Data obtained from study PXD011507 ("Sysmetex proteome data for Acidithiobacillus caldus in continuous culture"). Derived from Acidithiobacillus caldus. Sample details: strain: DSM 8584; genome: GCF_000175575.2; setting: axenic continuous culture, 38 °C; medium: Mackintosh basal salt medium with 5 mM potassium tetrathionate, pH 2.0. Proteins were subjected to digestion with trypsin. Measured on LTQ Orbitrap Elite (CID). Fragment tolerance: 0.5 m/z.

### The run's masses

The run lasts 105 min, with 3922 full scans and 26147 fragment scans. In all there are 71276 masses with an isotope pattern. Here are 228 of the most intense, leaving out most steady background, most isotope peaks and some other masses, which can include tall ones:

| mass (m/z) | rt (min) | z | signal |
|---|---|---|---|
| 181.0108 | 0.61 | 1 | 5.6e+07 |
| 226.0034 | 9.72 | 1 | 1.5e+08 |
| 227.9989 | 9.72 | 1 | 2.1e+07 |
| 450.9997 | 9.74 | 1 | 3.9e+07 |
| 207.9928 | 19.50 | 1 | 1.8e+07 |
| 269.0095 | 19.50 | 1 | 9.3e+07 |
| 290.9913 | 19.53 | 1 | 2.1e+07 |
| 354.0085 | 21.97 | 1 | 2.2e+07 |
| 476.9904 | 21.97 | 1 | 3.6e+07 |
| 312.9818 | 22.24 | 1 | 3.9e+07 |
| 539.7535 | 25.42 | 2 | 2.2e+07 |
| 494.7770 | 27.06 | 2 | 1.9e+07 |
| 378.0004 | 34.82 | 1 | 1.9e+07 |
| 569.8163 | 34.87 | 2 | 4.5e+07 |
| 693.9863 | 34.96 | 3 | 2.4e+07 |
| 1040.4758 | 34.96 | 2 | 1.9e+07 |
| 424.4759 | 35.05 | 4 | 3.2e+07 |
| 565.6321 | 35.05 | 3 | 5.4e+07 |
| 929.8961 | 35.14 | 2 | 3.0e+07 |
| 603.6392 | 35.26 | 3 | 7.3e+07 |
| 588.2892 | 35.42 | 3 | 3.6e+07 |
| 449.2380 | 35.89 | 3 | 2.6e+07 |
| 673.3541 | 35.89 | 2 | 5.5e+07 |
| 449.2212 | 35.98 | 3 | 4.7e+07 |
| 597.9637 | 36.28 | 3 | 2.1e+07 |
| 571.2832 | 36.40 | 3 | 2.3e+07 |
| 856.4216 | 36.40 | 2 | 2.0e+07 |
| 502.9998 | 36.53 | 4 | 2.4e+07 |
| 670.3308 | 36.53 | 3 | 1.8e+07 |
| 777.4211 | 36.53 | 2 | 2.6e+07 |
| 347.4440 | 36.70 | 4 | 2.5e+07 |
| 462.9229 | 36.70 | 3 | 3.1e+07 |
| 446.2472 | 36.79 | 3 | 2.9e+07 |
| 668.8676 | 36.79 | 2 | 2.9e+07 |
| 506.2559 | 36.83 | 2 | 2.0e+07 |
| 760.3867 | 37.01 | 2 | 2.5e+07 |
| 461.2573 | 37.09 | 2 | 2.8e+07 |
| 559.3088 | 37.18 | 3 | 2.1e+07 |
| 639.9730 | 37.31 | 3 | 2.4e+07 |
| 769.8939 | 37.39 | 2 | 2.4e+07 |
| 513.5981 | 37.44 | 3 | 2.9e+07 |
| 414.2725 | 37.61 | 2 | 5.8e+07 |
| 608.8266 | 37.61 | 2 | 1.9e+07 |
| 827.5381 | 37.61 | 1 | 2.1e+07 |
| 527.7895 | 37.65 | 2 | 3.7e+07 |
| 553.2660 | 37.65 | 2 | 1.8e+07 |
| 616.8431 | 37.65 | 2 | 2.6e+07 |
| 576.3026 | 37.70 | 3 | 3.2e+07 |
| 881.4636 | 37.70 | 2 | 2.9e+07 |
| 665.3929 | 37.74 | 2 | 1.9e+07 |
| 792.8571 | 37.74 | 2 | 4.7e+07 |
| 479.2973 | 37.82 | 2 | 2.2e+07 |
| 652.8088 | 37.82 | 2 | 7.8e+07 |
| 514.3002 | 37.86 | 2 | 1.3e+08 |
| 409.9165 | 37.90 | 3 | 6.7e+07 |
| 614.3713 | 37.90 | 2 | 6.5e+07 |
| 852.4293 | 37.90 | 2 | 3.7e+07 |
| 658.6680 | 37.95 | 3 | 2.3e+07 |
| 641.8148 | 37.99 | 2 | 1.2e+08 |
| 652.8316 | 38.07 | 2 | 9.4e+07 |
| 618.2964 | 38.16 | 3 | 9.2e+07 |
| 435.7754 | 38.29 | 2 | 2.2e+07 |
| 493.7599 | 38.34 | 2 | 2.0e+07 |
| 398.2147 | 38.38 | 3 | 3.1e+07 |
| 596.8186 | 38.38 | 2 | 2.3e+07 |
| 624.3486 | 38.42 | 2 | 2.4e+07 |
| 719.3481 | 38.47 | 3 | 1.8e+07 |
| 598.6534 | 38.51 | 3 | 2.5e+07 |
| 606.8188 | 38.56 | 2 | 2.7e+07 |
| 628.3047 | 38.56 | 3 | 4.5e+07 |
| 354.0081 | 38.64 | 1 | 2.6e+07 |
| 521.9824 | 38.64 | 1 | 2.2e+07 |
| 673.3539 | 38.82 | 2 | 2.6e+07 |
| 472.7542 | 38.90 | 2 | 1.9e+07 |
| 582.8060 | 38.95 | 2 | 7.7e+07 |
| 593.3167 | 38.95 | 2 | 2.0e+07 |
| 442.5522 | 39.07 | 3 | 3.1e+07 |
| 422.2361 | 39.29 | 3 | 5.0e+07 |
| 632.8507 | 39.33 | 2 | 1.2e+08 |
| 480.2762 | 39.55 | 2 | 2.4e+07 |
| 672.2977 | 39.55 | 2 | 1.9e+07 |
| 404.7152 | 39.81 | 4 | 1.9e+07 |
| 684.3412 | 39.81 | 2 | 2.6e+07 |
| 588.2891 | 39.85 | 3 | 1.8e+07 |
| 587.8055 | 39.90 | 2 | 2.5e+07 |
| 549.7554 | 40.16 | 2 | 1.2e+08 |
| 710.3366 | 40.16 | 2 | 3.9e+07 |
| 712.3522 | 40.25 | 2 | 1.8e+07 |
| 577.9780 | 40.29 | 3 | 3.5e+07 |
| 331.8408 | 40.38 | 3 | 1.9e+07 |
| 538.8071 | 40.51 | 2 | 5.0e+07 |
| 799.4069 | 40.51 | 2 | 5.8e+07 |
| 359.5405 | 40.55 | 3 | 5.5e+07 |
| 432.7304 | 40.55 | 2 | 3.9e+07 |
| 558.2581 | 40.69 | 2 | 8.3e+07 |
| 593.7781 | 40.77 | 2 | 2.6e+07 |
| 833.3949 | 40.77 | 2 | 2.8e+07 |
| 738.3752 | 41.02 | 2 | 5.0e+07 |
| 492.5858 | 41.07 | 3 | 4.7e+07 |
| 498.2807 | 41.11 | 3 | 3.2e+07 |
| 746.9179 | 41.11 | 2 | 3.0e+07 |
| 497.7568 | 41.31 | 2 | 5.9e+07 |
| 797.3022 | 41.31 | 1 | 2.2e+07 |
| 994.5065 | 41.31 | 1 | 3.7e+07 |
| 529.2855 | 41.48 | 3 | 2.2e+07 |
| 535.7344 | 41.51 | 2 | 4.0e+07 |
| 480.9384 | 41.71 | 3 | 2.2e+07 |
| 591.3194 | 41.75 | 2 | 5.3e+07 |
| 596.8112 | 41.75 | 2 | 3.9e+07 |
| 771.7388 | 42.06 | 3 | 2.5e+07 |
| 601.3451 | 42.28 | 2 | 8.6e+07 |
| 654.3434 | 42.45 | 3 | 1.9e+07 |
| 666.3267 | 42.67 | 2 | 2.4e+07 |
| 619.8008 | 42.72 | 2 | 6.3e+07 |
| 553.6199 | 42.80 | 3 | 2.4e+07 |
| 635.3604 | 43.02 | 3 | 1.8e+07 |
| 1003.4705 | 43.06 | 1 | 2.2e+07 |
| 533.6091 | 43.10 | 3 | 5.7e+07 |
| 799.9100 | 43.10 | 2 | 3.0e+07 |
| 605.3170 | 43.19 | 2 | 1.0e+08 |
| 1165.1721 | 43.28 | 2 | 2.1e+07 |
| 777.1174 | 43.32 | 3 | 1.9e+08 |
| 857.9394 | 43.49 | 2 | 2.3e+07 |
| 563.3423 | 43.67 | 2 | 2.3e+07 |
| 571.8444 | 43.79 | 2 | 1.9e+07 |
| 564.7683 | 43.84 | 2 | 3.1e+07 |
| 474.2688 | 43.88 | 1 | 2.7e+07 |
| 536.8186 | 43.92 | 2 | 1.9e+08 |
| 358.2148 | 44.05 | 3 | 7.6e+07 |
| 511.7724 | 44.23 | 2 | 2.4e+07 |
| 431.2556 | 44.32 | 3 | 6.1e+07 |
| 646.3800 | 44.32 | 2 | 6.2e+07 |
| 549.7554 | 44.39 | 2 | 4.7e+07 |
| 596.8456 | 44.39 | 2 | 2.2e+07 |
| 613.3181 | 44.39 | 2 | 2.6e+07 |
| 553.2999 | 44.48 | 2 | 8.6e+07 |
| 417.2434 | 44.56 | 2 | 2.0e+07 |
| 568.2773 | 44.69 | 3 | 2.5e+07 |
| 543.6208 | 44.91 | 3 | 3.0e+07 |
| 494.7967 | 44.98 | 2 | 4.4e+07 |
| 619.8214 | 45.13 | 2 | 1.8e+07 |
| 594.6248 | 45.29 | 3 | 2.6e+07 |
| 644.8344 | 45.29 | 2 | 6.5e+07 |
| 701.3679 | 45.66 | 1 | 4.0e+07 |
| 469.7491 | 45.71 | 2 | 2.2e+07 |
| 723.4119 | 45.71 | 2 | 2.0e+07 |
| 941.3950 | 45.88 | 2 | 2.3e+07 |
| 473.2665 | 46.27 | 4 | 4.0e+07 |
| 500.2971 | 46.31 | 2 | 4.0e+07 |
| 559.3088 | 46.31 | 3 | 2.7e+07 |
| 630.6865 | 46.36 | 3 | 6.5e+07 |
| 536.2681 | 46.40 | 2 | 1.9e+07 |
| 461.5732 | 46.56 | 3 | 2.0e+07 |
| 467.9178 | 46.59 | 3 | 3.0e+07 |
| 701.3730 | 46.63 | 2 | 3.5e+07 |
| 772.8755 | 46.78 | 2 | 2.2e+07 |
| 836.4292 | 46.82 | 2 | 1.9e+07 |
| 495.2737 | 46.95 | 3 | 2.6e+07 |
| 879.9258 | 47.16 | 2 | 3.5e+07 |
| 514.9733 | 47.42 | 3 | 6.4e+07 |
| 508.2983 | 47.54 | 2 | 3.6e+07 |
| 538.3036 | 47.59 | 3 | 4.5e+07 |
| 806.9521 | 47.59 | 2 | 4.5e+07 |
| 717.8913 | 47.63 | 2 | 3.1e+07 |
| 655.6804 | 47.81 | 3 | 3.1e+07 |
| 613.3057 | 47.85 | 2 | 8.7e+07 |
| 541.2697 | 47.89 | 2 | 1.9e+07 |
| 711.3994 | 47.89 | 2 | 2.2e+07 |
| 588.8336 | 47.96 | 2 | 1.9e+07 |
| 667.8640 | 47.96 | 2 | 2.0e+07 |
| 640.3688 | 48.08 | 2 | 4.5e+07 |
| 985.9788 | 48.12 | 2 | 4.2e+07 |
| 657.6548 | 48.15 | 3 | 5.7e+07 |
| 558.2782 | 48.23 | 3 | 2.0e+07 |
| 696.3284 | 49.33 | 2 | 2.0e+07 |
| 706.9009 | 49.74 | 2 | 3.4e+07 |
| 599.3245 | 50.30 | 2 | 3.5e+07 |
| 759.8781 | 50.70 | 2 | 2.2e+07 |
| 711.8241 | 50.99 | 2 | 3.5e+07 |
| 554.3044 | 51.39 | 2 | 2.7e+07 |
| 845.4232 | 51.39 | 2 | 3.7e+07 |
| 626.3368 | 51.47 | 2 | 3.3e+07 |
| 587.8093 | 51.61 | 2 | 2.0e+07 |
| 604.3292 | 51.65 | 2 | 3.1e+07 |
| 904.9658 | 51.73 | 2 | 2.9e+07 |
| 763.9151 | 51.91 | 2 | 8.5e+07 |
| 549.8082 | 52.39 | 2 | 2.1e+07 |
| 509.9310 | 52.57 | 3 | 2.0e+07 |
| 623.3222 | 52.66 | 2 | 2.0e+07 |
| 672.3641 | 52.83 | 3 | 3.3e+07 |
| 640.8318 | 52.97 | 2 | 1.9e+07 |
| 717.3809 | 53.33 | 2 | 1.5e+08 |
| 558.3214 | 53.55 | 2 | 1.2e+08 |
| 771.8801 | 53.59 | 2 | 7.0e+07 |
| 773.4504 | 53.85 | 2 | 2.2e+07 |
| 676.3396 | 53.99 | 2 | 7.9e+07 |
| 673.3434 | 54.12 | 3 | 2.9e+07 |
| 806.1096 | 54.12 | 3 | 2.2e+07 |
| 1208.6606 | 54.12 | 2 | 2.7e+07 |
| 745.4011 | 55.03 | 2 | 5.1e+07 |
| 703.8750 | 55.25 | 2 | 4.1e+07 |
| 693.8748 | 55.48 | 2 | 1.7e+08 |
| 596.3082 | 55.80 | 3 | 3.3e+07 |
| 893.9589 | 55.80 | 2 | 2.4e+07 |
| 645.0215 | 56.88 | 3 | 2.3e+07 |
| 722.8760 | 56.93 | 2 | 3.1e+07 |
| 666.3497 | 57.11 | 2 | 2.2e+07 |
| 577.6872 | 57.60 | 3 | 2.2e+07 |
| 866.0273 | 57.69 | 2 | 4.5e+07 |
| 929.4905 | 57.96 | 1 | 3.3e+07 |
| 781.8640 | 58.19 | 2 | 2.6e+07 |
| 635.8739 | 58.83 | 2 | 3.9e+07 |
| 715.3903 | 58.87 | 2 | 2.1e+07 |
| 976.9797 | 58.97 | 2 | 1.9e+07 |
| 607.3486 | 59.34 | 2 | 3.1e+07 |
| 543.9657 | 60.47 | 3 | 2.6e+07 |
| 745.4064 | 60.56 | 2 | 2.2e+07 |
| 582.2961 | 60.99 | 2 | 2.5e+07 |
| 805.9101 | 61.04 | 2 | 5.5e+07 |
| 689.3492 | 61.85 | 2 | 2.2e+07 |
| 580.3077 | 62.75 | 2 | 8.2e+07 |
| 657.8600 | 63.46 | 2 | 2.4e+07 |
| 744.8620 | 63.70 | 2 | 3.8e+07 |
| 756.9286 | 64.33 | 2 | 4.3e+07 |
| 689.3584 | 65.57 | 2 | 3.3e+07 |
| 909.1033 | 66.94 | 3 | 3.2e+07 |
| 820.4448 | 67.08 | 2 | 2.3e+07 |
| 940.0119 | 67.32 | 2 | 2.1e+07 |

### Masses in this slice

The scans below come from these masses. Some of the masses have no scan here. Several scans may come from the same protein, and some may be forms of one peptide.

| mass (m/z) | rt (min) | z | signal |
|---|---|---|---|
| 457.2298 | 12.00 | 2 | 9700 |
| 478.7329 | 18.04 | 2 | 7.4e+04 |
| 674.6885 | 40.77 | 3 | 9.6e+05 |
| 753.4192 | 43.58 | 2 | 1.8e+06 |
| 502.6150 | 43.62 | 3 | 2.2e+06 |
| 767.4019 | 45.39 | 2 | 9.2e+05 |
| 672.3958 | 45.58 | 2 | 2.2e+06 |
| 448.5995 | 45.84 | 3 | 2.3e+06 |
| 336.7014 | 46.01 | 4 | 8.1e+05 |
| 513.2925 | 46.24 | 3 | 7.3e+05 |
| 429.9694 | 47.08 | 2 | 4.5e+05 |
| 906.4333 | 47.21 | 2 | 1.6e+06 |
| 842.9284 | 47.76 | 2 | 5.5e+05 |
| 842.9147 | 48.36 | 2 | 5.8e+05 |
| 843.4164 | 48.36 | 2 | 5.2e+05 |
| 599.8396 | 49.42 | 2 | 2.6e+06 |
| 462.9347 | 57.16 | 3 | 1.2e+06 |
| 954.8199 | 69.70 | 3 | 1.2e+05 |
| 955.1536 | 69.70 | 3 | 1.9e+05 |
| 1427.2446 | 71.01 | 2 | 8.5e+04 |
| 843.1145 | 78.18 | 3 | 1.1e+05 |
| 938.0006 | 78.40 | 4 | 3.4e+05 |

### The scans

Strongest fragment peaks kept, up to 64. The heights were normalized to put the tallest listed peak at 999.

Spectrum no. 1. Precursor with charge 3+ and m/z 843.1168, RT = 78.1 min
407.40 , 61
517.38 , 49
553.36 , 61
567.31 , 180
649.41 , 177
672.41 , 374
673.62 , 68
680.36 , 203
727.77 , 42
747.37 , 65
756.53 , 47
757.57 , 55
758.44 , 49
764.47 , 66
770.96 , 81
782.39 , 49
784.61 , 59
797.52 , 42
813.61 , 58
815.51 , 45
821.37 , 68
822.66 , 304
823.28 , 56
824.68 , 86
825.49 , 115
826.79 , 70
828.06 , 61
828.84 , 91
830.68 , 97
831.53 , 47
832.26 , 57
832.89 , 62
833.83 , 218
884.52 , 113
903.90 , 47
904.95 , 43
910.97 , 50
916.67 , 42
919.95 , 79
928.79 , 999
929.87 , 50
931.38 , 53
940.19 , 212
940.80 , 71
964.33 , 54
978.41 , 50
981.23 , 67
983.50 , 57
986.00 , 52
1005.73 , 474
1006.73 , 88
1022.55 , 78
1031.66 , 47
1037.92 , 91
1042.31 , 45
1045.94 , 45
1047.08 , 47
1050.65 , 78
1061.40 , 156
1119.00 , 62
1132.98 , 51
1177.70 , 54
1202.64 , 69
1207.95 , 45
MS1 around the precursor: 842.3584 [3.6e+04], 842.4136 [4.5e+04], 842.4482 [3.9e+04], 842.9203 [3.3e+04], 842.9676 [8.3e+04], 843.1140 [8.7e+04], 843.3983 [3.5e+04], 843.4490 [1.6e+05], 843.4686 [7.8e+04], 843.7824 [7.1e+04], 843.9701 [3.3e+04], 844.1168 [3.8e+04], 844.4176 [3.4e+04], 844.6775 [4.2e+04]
Ion assignments: y3 = 407.40; y5 = 649.41; b6 = 672.41; y14++ = 822.66; b8 = 884.52; y16++ = 928.79; b17++ = 940.19; b9 = 983.50; y18++ = 1050.65; b19++ = 1061.40; y10-NH3 = 1202.64
Assignment: SALREDPDVILVGELRDLETMR, probability 90%
Source protein: Twitching motility protein PilT (BAE27_15855, A0A1E7YRY7)

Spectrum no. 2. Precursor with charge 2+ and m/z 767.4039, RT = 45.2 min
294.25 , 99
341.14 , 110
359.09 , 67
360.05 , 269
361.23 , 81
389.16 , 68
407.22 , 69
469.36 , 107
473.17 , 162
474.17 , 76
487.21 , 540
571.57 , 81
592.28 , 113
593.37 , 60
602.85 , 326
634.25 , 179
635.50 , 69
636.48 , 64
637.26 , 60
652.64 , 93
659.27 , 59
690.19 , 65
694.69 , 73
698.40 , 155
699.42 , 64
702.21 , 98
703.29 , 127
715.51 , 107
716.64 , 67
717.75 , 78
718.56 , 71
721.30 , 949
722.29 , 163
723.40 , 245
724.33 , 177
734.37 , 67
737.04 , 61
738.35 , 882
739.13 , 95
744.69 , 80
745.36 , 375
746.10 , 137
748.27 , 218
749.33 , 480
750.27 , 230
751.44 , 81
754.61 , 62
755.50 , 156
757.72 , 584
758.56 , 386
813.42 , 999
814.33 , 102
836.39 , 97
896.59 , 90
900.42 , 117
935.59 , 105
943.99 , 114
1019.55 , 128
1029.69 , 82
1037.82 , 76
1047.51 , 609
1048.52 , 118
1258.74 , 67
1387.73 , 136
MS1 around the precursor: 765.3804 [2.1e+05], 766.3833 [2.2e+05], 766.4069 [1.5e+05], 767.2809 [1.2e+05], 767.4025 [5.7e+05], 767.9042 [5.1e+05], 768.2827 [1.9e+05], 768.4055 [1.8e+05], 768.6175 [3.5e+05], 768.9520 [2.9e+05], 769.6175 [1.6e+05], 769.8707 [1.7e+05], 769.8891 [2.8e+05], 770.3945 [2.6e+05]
Ion assignments: b7++ = 407.22; b4-NH3 or y5-H2O = 469.36; y5 = 487.21; y11++ = 602.85; y6 = 634.25; b6 = 698.40; b6 M+1 = 699.42; y7-H2O = 703.29; y7 = 721.30; y7 M+1 = 722.29; b7 = 813.42; b7 M+1 = 814.33; y8 = 836.39; b8 = 900.42; a9 = 1019.55; b9 = 1047.51; y10 = 1048.52; b12 = 1258.74; b13 = 1387.73
Assignment: TIDRIVDSFPGGEK, probability 99%
Source protein: Twitching motility protein PilT (BAE27_15855, A0A1E7YRY7)

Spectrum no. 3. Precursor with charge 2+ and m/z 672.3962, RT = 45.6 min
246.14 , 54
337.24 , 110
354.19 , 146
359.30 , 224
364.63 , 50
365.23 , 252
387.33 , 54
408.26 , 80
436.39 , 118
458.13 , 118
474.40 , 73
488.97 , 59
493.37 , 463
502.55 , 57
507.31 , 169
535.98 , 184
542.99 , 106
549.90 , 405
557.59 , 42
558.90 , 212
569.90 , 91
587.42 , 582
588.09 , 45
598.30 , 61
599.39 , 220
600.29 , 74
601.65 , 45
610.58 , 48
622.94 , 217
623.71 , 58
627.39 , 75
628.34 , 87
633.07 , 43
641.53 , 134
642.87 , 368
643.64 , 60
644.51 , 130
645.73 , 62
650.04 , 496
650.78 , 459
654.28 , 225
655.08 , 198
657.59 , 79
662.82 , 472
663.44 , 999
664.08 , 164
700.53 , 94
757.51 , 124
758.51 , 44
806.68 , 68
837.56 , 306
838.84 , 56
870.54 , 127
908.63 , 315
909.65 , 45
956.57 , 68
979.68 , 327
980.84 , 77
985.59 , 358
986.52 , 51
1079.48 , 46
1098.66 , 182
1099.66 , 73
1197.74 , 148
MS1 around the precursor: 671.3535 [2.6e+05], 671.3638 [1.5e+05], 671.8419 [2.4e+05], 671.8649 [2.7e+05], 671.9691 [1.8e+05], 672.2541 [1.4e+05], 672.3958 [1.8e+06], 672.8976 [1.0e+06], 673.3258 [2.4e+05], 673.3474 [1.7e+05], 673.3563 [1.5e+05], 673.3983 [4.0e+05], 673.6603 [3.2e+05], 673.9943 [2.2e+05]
Ion assignments: y2 = 246.14; a4 = 337.24; y3 = 359.30; b4 = 365.23; a5 = 408.26; b5 = 436.39; y4 = 474.40; b10++ = 493.37; b6 = 507.31; b11++ or y10-H2O++ = 549.90; y10++ = 558.90; y5 = 587.42; b12++ = 599.39; y12++ = 622.94; b7-NH3 = 627.39; b7 = 644.51; prec-H2O++ = 663.44; y6 = 700.53; b8 = 757.51; b8 M+1 = 758.51; y7 = 837.56; b9 = 870.54; y8 = 908.63; y8 M+1 = 909.65; y9 = 979.68; y9 M+1 = 980.84; b10 = 985.59; b10 M+1 = 986.52; b11 = 1098.66; b12 = 1197.74
Assignment: VAGHAAHILDIVK, probability 99%
Source protein: thioredoxin-dependent peroxiredoxin (BAE27_13725, A0A1E7YJT0)

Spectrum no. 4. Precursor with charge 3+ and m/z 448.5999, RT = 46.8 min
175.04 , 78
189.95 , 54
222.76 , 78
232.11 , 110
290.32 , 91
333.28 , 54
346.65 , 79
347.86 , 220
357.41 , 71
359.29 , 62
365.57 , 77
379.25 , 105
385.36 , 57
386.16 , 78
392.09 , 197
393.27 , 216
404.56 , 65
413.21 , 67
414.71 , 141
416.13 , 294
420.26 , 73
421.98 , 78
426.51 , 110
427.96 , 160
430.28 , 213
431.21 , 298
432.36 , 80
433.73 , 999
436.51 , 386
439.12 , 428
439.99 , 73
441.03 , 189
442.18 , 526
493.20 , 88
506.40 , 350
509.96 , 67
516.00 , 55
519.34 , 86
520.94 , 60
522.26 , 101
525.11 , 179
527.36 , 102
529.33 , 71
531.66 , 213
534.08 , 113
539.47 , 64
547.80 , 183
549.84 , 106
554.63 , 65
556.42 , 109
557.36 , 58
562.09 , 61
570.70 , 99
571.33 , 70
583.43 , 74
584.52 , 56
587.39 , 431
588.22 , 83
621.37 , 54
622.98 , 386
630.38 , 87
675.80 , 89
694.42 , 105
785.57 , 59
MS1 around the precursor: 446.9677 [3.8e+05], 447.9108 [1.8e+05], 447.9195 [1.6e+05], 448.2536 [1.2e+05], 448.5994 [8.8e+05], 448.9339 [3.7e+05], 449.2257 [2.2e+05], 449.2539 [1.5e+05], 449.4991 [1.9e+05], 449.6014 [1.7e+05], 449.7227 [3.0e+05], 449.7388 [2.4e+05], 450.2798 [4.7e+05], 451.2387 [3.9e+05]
Same neutral mass as scan 3, at another charge. The peaks in common include that scan's b10++, y3, y5 and y12++.
Ion assignments: y3 = 359.29; b8++ = 379.25; y11+++ = 392.09; b10++ = 493.20; b11++ or y10-H2O++ = 549.84; y5 = 587.39; y5 M+1 = 588.22; y12++ = 622.98
Assignment: VAGHAAHILDIVK, probability 90%
Source protein: thioredoxin-dependent peroxiredoxin (BAE27_13725, A0A1E7YJT0)

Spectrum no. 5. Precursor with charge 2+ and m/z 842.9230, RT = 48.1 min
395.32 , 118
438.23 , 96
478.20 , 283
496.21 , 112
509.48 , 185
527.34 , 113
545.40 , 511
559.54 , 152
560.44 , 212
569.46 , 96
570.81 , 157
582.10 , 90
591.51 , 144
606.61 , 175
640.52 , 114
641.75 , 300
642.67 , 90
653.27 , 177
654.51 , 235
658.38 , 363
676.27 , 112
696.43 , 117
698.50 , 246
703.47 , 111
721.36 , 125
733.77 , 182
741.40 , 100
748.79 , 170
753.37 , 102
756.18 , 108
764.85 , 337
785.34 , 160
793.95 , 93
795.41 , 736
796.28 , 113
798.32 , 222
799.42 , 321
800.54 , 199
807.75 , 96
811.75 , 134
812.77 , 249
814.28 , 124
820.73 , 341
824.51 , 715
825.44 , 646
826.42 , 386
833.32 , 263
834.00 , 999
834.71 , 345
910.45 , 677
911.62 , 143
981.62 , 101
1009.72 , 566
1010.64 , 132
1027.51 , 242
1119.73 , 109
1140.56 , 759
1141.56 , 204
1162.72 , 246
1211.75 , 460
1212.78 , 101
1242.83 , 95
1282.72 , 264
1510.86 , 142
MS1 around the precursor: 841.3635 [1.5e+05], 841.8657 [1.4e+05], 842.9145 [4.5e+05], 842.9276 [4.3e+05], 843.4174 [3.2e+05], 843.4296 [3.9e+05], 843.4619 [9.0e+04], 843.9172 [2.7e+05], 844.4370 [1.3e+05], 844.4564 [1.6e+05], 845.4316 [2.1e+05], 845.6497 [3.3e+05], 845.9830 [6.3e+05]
Ion assignments: b6-H2O or y4-H2O = 527.34; y4 or b6 = 545.40; y9++ or b11++ = 570.81; y10++ = 606.61; y11++ = 641.75; y5 = 658.38; b7 = 676.27; y12++ = 698.50; y6 = 795.41; y6 M+1 = 796.28; y14++ = 799.42; prec-H2O++ = 834.00; y7 = 910.45; y7 M+1 = 911.62; y8 = 1009.72; y8 M+1 = 1010.64; b10 = 1027.51; y9 = 1140.56; y9 M+1 = 1141.56; y10 = 1211.75; y10 M+1 = 1212.78; y11 = 1282.72; b14 = 1510.86
Assignment: STTLAAMVDHINQQR, probability 90%
Source protein: Twitching motility protein PilT (BAE27_15855, A0A1E7YRY7)

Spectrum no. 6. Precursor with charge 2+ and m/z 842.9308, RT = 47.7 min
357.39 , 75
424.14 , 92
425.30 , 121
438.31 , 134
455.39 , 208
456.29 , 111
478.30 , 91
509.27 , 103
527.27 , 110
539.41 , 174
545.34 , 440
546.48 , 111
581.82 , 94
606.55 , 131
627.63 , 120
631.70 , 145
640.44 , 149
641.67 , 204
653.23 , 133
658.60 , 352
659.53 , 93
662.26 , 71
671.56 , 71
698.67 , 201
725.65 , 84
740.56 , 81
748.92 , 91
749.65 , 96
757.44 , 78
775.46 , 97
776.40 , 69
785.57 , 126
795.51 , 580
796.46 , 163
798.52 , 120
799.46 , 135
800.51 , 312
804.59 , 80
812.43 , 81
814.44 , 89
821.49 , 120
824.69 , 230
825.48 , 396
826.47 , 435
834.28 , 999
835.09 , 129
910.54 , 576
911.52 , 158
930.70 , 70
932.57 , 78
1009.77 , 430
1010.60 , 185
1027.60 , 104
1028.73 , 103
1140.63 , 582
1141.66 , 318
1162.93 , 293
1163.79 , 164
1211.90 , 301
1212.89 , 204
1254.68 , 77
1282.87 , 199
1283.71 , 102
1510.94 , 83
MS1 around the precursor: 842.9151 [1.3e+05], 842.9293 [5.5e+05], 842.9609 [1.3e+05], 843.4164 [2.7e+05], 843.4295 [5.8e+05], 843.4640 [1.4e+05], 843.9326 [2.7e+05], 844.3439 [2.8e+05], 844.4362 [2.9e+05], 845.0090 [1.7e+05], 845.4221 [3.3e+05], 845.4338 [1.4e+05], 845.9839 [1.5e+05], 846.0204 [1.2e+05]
Same precursor as scan 5 and at about the same time. Shared peaks include that scan's y6, y7, y8, y9, y10, y10++, y12++ and y14++.
Ion assignments: b6-H2O or y4-H2O = 527.27; y4 or b6 = 545.34; y10++ = 606.55; y5-H2O = 640.44; y5 = 658.60; y5 M+1 = 659.53; y12++ = 698.67; y13++ = 748.92; b8-H2O = 757.44; b8 = 775.46; y6 = 795.51; y6 M+1 = 796.46; y14++ = 799.46; prec-H2O++ = 834.28; y7 = 910.54; y7 M+1 = 911.52; y8 = 1009.77; y8 M+1 = 1010.60; b10 = 1027.60; y9 = 1140.63; y9 M+1 = 1141.66; y10 = 1211.90; y10 M+1 = 1212.89; b12 = 1254.68; b14 = 1510.94
Assignment: STTLAAMVDHINQQR, probability 99%
Source protein: Twitching motility protein PilT (BAE27_15855, A0A1E7YRY7)

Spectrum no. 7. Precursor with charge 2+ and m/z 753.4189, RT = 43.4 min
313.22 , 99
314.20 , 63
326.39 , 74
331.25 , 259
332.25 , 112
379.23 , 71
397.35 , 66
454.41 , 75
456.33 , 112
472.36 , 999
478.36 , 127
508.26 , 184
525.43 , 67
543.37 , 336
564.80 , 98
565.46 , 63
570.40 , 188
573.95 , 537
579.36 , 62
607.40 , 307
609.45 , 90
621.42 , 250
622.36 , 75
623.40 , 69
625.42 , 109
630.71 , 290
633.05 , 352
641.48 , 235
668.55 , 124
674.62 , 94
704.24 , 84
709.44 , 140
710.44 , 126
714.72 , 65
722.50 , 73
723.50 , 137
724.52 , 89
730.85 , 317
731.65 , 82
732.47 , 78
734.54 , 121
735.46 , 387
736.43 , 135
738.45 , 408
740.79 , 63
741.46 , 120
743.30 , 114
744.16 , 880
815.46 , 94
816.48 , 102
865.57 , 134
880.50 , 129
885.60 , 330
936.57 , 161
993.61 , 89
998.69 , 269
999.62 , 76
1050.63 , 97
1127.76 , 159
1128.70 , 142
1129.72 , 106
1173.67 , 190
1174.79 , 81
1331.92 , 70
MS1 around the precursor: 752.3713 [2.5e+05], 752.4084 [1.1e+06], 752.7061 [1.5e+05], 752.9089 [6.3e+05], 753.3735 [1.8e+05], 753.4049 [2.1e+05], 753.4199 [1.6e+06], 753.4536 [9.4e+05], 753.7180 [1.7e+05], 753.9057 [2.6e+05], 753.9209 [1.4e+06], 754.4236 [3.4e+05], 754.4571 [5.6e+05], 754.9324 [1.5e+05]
Ion assignments: b4 = 379.23; y4 = 456.33; b5 = 508.26; y5 = 570.40; b6 = 621.42; b6 M+1 = 622.36; y11++ = 633.05; y6 = 641.48; y12++ = 668.55; y13++ = 704.24; b7-H2O = 734.54; prec-H2O++ = 744.16; b8 = 865.57; y8 = 885.60; b9 = 936.57; y9 = 998.69; y9 M+1 = 999.62; b10 = 1050.63; y10 = 1127.76; y10 M+1 = 1128.70; b13 = 1331.92
Assignment: VAAHEIMIANPAIR, probability 99%
Source protein: Twitching motility protein PilT (BAE27_15855, A0A1E7YRY7)

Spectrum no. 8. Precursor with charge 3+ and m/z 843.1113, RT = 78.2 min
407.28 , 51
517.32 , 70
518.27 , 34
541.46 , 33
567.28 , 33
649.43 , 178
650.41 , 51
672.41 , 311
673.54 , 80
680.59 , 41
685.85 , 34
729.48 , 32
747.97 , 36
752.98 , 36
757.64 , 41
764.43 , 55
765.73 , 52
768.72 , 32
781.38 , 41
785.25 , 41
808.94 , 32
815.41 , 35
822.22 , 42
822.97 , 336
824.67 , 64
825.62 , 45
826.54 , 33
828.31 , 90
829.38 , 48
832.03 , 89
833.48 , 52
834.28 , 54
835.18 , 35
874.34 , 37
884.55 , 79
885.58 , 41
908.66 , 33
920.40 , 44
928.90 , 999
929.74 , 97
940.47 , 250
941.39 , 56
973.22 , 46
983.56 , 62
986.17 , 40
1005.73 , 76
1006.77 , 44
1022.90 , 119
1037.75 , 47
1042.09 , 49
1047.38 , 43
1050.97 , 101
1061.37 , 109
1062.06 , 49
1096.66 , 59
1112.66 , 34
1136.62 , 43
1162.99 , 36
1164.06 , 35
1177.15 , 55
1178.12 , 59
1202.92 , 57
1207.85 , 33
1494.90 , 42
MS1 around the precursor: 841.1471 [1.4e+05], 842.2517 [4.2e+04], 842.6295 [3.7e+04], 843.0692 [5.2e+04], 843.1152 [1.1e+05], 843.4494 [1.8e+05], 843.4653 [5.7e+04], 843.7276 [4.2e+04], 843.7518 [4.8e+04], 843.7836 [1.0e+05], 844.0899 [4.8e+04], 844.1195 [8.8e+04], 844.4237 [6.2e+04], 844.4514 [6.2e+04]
Same precursor as scan 1 and at about the same time. The peaks in common include that scan's b8, b9, b17++, b19++, y3, y5, y16++ and y18++.
Ion assignments: y3 = 407.28; y8++ = 517.32; y5 = 649.43; y5 M+1 = 650.41; b6 = 672.41; b6 M+1 = 673.54; b14++ = 747.97; y6 = 764.43; b8 = 884.55; b8 M+1 = 885.58; y16++ = 928.90; b17++ = 940.47; b9 = 983.56; y17++ = 986.17; y18++ = 1050.97; b19++ = 1061.37; b10 = 1096.66; b21++ = 1177.15; b14 = 1494.90
Assignment: SALREDPDVILVGELRDLETMR, probability 99%
Source protein: Twitching motility protein PilT (BAE27_15855, A0A1E7YRY7)

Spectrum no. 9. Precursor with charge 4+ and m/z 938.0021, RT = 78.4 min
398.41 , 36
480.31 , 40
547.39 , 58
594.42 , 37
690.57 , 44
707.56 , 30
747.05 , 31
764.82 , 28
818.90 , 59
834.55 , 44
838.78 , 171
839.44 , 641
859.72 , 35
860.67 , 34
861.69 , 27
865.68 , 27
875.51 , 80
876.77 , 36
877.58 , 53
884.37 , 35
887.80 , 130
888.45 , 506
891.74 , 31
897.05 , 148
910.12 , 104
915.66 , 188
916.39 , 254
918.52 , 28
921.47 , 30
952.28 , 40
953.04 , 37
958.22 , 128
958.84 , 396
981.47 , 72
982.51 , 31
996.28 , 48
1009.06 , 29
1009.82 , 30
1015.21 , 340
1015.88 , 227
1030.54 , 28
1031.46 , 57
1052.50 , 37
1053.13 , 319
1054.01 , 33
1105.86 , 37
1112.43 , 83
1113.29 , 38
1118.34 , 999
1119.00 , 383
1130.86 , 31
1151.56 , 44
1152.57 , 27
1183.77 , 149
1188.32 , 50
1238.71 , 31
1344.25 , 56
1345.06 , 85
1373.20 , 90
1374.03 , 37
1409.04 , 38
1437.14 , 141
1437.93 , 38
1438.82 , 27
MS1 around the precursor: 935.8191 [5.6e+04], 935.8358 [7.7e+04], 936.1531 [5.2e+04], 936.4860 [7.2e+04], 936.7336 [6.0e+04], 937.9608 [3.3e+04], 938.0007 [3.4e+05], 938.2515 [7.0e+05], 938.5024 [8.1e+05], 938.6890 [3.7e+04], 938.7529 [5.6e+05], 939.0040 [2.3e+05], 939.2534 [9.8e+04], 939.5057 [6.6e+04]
Ion assignments: y5 = 547.39; b6 = 594.42; b7 = 707.56; b9 = 877.58; y26+++ = 915.66; b10-H2O = 916.39; y28+++ = 958.22; y30+++ = 1015.21; y19++ = 1030.54; y33+++ = 1118.34; b24++ = 1183.77; y25++ = 1344.25; y26++ = 1373.20; y28++ = 1437.14
Assignment: NSPVPVIGIGAGPDTDAQVLVLHDVLGLSEHTPGFAR, probability 90%
Source protein: 3-methyl-2-oxobutanoate hydroxymethyltransferase (panB, A0A1E7YK82)

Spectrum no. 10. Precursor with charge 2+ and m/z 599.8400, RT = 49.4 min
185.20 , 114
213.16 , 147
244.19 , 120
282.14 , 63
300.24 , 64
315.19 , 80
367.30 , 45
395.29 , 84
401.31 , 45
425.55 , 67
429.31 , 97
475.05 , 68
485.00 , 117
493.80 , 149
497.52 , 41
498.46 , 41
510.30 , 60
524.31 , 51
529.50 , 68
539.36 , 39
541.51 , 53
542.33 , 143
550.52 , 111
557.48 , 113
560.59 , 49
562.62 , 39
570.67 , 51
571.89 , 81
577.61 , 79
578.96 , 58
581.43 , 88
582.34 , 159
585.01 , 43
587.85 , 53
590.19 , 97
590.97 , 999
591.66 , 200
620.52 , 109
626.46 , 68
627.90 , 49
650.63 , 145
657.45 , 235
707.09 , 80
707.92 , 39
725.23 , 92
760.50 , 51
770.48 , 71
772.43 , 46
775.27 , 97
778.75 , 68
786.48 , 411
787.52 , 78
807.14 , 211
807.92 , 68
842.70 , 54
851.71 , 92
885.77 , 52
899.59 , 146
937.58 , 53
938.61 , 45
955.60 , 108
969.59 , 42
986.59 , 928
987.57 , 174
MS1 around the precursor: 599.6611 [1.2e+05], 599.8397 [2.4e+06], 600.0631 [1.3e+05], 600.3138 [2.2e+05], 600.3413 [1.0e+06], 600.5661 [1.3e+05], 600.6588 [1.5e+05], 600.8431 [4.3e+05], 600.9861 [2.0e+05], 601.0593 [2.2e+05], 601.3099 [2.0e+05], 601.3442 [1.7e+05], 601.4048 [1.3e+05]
Ion assignments: a2 = 185.20; b2 = 213.16; y2 = 244.19; b3 = 300.24; y3 = 315.19; b4-H2O = 395.29; y4 = 429.31; y9-H2O++ = 485.00; y9++ = 493.80; b5 or y5 = 542.33; y10++ = 550.52; prec-H2O++ = 590.97; y6 or b6 = 657.45; b7 = 770.48; y7 = 786.48; y7 M+1 = 787.52; y8 = 899.59; b9-H2O = 937.58; b9 = 955.60; y9-NH3 = 969.59; y9 = 986.59; y9 M+1 = 987.57
Assignment: VLSLEDLNAPK, probability 99%
Source protein: Twitching motility protein PilT (BAE27_15855, A0A1E7YRY7)

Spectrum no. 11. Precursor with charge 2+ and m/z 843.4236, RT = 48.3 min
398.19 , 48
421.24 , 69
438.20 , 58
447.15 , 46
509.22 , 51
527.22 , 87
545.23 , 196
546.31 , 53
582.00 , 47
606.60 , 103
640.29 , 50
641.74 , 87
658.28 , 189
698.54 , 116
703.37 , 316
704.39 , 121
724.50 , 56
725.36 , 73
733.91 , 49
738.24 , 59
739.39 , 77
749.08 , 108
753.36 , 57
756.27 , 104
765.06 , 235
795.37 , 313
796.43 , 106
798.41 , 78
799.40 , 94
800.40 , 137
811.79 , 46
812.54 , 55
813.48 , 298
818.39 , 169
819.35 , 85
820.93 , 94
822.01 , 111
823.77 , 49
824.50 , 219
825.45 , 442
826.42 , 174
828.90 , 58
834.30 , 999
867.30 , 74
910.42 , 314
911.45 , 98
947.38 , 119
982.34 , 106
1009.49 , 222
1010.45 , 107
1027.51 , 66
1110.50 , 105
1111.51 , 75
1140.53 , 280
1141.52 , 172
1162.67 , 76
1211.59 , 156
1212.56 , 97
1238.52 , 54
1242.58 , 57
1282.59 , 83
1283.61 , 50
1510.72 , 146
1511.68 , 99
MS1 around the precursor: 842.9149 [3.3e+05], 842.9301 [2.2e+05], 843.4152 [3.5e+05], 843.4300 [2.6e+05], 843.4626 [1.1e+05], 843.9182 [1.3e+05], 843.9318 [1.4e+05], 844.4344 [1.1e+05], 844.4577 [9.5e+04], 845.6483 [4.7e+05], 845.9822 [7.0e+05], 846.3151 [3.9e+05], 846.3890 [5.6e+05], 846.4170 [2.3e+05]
Ion assignments: no ion series assigned
Assignment: unidentified

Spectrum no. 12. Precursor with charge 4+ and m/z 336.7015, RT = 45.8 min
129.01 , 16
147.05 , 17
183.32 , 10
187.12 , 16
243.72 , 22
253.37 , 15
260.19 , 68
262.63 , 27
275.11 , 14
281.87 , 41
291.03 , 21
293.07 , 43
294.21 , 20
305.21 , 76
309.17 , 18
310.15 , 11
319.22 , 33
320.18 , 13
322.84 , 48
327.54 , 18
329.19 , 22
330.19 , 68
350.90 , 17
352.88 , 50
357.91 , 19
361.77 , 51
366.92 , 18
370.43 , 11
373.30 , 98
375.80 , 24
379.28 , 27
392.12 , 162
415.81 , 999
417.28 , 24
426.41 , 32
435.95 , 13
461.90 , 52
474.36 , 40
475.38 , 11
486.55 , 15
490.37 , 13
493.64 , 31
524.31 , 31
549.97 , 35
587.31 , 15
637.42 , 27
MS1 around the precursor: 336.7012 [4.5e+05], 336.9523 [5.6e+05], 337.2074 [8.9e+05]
Ion assignments: b7++ = 322.84; y10+++ = 373.30; b8++ = 379.28; y11+++ = 392.12; y12+++ = 415.81; y4 = 474.36; y4 M+1 = 475.38
Assignment: VAGHAAHILDIVK, probability 99%
Source protein: thioredoxin-dependent peroxiredoxin (BAE27_13725, A0A1E7YJT0)

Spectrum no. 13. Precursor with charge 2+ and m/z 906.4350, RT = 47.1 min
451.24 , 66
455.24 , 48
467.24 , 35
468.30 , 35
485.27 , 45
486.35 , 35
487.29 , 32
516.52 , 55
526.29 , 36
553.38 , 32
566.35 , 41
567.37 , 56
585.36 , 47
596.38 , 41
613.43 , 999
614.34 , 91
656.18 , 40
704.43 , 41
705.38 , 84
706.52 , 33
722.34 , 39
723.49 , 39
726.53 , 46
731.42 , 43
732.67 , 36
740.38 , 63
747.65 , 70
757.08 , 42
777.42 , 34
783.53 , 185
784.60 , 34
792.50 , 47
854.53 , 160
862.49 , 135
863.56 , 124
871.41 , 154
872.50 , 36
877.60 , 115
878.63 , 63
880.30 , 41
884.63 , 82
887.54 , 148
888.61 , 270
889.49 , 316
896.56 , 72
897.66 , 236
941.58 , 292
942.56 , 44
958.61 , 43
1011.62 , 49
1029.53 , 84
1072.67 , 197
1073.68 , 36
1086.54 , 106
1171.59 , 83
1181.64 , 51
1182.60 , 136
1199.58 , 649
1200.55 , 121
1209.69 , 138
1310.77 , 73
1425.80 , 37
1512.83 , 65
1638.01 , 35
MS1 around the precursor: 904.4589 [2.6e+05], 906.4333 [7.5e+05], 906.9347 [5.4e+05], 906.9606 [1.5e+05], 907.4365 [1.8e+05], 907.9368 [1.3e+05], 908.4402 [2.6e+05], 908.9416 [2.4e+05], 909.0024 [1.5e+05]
Ion assignments: b5-NH3 = 485.27; b6-H2O = 585.36; y5 = 613.43; y5 M+1 = 614.34; b7-H2O = 722.34; y6 = 726.53; b7 = 740.38; y14++ = 757.08; y7 = 783.53; y7 M+1 = 784.60; y15++ = 792.50; y8 = 854.53; b8 = 871.41; b8 M+1 = 872.50; prec-H2O++ = 897.66; y9 = 941.58; y9 M+1 = 942.56; b10-H2O = 1011.62; b10 = 1029.53; y10 = 1072.67; y10 M+1 = 1073.68; b11 = 1086.54; a12 = 1171.59; b12-H2O = 1181.64; b12-NH3 = 1182.60; b12 = 1199.58; b12 M+1 = 1200.55; y11 = 1209.69; y12 = 1310.77; y13 = 1425.80; y14 = 1512.83
Assignment: NNASDTHMSAGLPPMLR, probability 99%
Source protein: Twitching motility protein PilT (BAE27_15855, A0A1E7YRY7)

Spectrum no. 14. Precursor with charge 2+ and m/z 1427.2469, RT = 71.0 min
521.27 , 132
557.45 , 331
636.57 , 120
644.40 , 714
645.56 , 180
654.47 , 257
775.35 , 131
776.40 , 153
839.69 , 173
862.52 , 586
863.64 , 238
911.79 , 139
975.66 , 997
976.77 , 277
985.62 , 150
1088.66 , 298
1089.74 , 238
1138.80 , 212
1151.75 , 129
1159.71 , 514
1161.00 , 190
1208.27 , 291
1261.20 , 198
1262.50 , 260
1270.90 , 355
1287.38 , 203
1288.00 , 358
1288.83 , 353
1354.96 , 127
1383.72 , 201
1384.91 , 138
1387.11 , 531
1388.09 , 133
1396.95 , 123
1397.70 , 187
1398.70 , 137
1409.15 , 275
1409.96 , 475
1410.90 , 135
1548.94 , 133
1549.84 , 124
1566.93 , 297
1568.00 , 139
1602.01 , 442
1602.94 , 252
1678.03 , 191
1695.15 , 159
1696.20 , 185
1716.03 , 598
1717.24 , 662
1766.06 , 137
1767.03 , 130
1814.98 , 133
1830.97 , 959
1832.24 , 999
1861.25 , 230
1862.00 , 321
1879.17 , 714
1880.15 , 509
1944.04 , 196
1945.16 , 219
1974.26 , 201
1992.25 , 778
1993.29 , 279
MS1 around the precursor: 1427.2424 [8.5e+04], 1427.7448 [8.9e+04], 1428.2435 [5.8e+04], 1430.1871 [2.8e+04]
Ion assignments: no ion series assigned
Assignment: none found

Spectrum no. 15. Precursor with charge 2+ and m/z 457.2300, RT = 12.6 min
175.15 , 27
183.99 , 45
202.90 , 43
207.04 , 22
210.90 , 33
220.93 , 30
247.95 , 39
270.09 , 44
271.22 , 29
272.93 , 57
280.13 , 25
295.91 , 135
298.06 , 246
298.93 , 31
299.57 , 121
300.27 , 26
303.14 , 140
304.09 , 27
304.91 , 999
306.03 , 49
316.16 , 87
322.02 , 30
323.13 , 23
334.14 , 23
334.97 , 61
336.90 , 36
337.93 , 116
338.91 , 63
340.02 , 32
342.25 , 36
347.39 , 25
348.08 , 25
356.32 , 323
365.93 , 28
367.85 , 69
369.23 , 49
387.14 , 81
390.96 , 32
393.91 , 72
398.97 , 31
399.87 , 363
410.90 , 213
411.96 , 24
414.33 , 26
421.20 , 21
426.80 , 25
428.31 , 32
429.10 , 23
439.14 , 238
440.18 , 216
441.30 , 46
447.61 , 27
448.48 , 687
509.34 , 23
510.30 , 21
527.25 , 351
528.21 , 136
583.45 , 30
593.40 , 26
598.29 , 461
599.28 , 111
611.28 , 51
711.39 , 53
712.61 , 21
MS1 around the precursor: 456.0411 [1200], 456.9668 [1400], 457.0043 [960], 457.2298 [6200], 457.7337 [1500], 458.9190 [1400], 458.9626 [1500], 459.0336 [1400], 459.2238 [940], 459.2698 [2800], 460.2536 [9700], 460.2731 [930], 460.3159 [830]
Ion assignments: b3-H2O = 298.06; y5++ = 299.57; y2 = 303.14; b3 = 316.16; y6++ = 356.32; b4-H2O = 369.23; b4 = 387.14; y7++ = 399.87; y3 = 440.18; y3 M+1 = 441.30; prec-H2O++ = 448.48; y4-H2O = 509.34; y4 = 527.25; y4 M+1 = 528.21; y5 = 598.29; y5 M+1 = 599.28; b6 = 611.28; y6 = 711.39
Assignment: DSLASHQR, probability 99%
Source protein: thioredoxin-dependent peroxiredoxin (BAE27_13725, A0A1E7YJT0)

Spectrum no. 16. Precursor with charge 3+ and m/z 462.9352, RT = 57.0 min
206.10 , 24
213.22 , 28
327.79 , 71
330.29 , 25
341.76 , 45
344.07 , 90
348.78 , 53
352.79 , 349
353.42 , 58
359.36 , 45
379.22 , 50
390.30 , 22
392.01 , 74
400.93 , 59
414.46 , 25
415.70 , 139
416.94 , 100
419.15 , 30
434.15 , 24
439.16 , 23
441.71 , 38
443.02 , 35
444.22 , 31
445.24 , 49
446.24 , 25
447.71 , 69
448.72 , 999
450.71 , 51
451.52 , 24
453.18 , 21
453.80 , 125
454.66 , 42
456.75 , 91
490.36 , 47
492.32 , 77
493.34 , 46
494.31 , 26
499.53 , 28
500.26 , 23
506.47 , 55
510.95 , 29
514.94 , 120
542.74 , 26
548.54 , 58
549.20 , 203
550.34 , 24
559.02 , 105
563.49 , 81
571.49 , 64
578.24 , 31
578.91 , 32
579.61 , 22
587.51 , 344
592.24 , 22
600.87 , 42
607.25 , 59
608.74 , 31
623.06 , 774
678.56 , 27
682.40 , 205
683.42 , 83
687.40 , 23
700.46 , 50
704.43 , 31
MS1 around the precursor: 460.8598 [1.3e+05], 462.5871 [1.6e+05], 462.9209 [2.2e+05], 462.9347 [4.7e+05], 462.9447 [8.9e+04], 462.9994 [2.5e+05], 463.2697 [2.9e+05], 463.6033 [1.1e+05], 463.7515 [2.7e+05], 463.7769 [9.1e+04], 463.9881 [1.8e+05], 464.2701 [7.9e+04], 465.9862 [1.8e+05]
Compared with scan 4, the neutral mass is about 43.01 Da heavier. Shared peaks include scan 4's y3 and y12++. Moved by the same mass, divided by the ion's charge: scan 4's b10++ to 514.94.
Ion assignments: b7++ = 344.07; y3 = 359.36; y12+++ = 415.70; b10++ = 514.94; y10++ = 559.02; y5 or y11++ = 587.51; y12++ = 623.06; y6-H2O = 682.40; y6-H2O M+1 = 683.42; b7 = 687.40; y6 = 700.46
Assignment: (carb)-VAGHAAHILDIVK, probability 80%
Source protein: thioredoxin-dependent peroxiredoxin (BAE27_13725, A0A1E7YJT0), if the peptide is right

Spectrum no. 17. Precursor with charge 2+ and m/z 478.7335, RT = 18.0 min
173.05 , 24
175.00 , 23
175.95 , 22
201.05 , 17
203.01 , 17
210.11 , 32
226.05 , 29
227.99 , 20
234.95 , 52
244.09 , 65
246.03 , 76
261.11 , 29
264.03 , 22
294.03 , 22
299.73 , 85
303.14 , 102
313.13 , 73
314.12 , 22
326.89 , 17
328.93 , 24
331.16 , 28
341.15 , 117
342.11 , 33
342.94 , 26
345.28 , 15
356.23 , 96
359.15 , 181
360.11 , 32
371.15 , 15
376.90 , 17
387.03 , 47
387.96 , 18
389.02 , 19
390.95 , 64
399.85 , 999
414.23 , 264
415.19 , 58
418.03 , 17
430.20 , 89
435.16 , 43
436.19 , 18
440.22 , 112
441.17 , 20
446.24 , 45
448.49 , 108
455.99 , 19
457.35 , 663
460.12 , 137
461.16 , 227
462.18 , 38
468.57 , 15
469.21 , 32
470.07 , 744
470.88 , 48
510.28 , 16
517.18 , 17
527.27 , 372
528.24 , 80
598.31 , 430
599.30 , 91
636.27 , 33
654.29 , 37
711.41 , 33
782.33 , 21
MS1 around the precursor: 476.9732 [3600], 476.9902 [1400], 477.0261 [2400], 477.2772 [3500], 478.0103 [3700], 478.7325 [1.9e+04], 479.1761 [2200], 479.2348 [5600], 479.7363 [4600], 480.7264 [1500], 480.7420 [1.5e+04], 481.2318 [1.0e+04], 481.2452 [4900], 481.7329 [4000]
Compared with scan 15, the neutral mass is about 43.01 Da heavier. Shared peaks include that scan's y2, y3, y4, y5, y5++, y6, y6++ and y7++. Moved by the same mass: scan 15's b3 to 359.15, b4 to 430.20, b6 to 654.29.
Ion assignments: y1 = 175.00; b2-H2O = 227.99; b2 = 246.03; y5++ = 299.73; y2 = 303.14; a3 = 331.16; b3-H2O = 341.15; y6++ = 356.23; b3 = 359.15; b3 M+1 = 360.11; y7++ = 399.85; b4 = 430.20; y3 = 440.22; y3 M+1 = 441.17; prec-H2O++ = 470.07; b5 = 517.18; y4 = 527.27; y4 M+1 = 528.24; y5 = 598.31; y5 M+1 = 599.30; b6-H2O = 636.27; b6 = 654.29; y6 = 711.41; b7 = 782.33
Assignment: (carb)-DSLASHQR, probability 85%
Source protein: thioredoxin-dependent peroxiredoxin (BAE27_13725, A0A1E7YJT0)

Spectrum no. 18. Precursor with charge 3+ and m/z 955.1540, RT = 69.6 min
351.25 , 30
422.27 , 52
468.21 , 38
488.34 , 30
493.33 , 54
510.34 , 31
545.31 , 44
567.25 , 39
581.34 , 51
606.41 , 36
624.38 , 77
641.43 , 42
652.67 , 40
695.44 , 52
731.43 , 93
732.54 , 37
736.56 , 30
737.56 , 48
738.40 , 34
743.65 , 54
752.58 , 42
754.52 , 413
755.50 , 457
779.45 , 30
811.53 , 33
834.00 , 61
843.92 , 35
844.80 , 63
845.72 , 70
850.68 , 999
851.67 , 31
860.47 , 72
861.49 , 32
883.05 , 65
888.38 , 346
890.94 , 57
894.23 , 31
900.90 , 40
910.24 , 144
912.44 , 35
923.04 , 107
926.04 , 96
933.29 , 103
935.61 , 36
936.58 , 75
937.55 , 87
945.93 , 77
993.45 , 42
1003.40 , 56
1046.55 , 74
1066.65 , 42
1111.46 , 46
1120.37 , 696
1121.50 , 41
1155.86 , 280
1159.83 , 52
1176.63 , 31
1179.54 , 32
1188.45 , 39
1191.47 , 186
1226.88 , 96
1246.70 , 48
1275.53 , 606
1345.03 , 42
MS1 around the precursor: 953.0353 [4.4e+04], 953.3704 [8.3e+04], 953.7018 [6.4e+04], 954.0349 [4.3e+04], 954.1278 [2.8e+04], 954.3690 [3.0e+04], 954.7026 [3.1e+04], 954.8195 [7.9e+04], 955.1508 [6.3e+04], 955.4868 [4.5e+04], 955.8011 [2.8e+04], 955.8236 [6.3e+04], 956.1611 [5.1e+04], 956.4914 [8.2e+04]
Ion assignments: y4 = 488.34; y5 = 545.31; b7 = 624.38; y6 = 731.43; y6 M+1 = 732.54; y23+++ = 850.68; y7 = 860.47; y7 M+1 = 861.49; y24+++ = 888.38; y8 = 1046.55; b20++ = 1066.65; y19++ = 1120.37; y20++ = 1155.86; b12 = 1176.63; y21++ = 1191.47; y22++ = 1226.88; y10 = 1246.70; y23++ = 1275.53
Assignment: LSLPAAAPTQPEHFGVSLWEWGGQQR at M+1, probability 95%
Source protein: Glycolate oxidase subunit GlcE (BAE27_14080, A0A1E7YJB4)

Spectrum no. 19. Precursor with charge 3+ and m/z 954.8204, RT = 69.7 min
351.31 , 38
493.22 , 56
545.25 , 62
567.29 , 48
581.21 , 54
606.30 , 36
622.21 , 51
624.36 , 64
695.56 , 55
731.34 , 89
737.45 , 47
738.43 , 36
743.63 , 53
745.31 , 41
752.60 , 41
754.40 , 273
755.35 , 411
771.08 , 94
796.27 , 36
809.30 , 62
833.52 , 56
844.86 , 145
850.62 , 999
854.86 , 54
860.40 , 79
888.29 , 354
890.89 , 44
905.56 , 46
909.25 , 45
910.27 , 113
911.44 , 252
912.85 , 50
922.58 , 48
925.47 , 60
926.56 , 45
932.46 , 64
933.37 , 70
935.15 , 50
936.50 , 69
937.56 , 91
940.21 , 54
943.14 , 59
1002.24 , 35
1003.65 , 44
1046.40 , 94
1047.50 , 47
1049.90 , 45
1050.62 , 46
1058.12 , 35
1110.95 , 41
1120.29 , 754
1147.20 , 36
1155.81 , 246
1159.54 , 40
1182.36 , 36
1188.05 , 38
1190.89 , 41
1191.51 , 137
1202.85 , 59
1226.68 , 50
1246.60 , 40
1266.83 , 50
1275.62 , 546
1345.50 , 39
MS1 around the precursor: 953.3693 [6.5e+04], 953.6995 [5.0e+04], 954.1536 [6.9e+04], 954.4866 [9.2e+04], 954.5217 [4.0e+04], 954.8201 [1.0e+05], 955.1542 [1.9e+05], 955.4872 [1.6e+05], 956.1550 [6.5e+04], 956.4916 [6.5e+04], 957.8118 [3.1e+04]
Ion assignments: y5 = 545.25; b7 = 624.36; y6 = 731.34; y20+++ = 771.08; y23+++ = 850.62; y7 = 860.40; y24+++ = 888.29; y25-H2O+++ or y25-NH3+++ = 911.44; b10-H2O = 932.46; y8 = 1046.40; y19++ = 1120.29; y20++ = 1155.81; b22++ = 1188.05; y21++ = 1191.51; y22++ = 1226.68; y10 = 1246.60
Assignment: LSLPAAAPTQPEHFGVSLWEWGGQQR, probability 99%
Source protein: Glycolate oxidase subunit GlcE (BAE27_14080, A0A1E7YJB4)

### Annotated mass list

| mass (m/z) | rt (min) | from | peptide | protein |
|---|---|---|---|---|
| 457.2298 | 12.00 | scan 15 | DSLASHQR | thioredoxin-dependent peroxiredoxin (A0A1E7YJT0) |
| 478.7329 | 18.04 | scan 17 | (carb)-DSLASHQR | thioredoxin-dependent peroxiredoxin (A0A1E7YJT0) |
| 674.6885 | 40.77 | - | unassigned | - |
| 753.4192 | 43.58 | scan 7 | VAAHEIMIANPAIR | Twitching motility protein PilT (A0A1E7YRY7) |
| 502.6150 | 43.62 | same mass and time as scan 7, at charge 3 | VAAHEIMIANPAIR | Twitching motility protein PilT (A0A1E7YRY7) |
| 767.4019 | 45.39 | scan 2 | TIDRIVDSFPGGEK | Twitching motility protein PilT (A0A1E7YRY7) |
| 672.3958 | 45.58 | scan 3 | VAGHAAHILDIVK | thioredoxin-dependent peroxiredoxin (A0A1E7YJT0) |
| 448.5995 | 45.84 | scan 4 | VAGHAAHILDIVK | thioredoxin-dependent peroxiredoxin (A0A1E7YJT0) |
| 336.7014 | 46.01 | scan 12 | VAGHAAHILDIVK | thioredoxin-dependent peroxiredoxin (A0A1E7YJT0) |
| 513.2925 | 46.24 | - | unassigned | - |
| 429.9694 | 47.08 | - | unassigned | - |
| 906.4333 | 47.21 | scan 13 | NNASDTHMSAGLPPMLR | Twitching motility protein PilT (A0A1E7YRY7) |
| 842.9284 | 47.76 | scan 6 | STTLAAMVDHINQQR | Twitching motility protein PilT (A0A1E7YRY7) |
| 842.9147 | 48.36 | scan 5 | STTLAAMVDHINQQR | Twitching motility protein PilT (A0A1E7YRY7) |
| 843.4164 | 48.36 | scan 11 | unassigned | - |
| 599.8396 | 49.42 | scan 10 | VLSLEDLNAPK | Twitching motility protein PilT (A0A1E7YRY7) |
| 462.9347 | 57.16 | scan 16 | (carb)-VAGHAAHILDIVK (uncertain) | thioredoxin-dependent peroxiredoxin (A0A1E7YJT0), if the peptide is right |
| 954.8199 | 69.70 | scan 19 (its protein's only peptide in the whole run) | LSLPAAAPTQPEHFGVSLWEWGGQQR | Glycolate oxidase subunit GlcE (A0A1E7YJB4) (rests on one peptide) |
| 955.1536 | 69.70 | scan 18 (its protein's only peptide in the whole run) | LSLPAAAPTQPEHFGVSLWEWGGQQR at M+1 | Glycolate oxidase subunit GlcE (A0A1E7YJB4) (rests on one peptide) |
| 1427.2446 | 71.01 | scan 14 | unassigned | - |
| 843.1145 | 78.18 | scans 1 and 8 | SALREDPDVILVGELRDLETMR | Twitching motility protein PilT (A0A1E7YRY7) |
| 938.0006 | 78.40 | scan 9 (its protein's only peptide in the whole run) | NSPVPVIGIGAGPDTDAQVLVLHDVLGLSEHTPGFAR | panB (rests on one peptide) |

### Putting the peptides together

- Scans 1, 2, 5, 6, 7, 8, 10 and 13: 6 peptides of Twitching motility protein PilT (BAE27_15855, A0A1E7YRY7). These scans cover residues 13-29, 103-113, 137-151, 191-212, 236-249 and 278-291 of its 349 residues.
- Scans 3, 4, 12, 15 and 17: 2 peptides of thioredoxin-dependent peroxiredoxin (BAE27_13725, A0A1E7YJT0). These scans cover residues 80-87 and 148-160 of its 163 residues. Scan 16 may belong here too.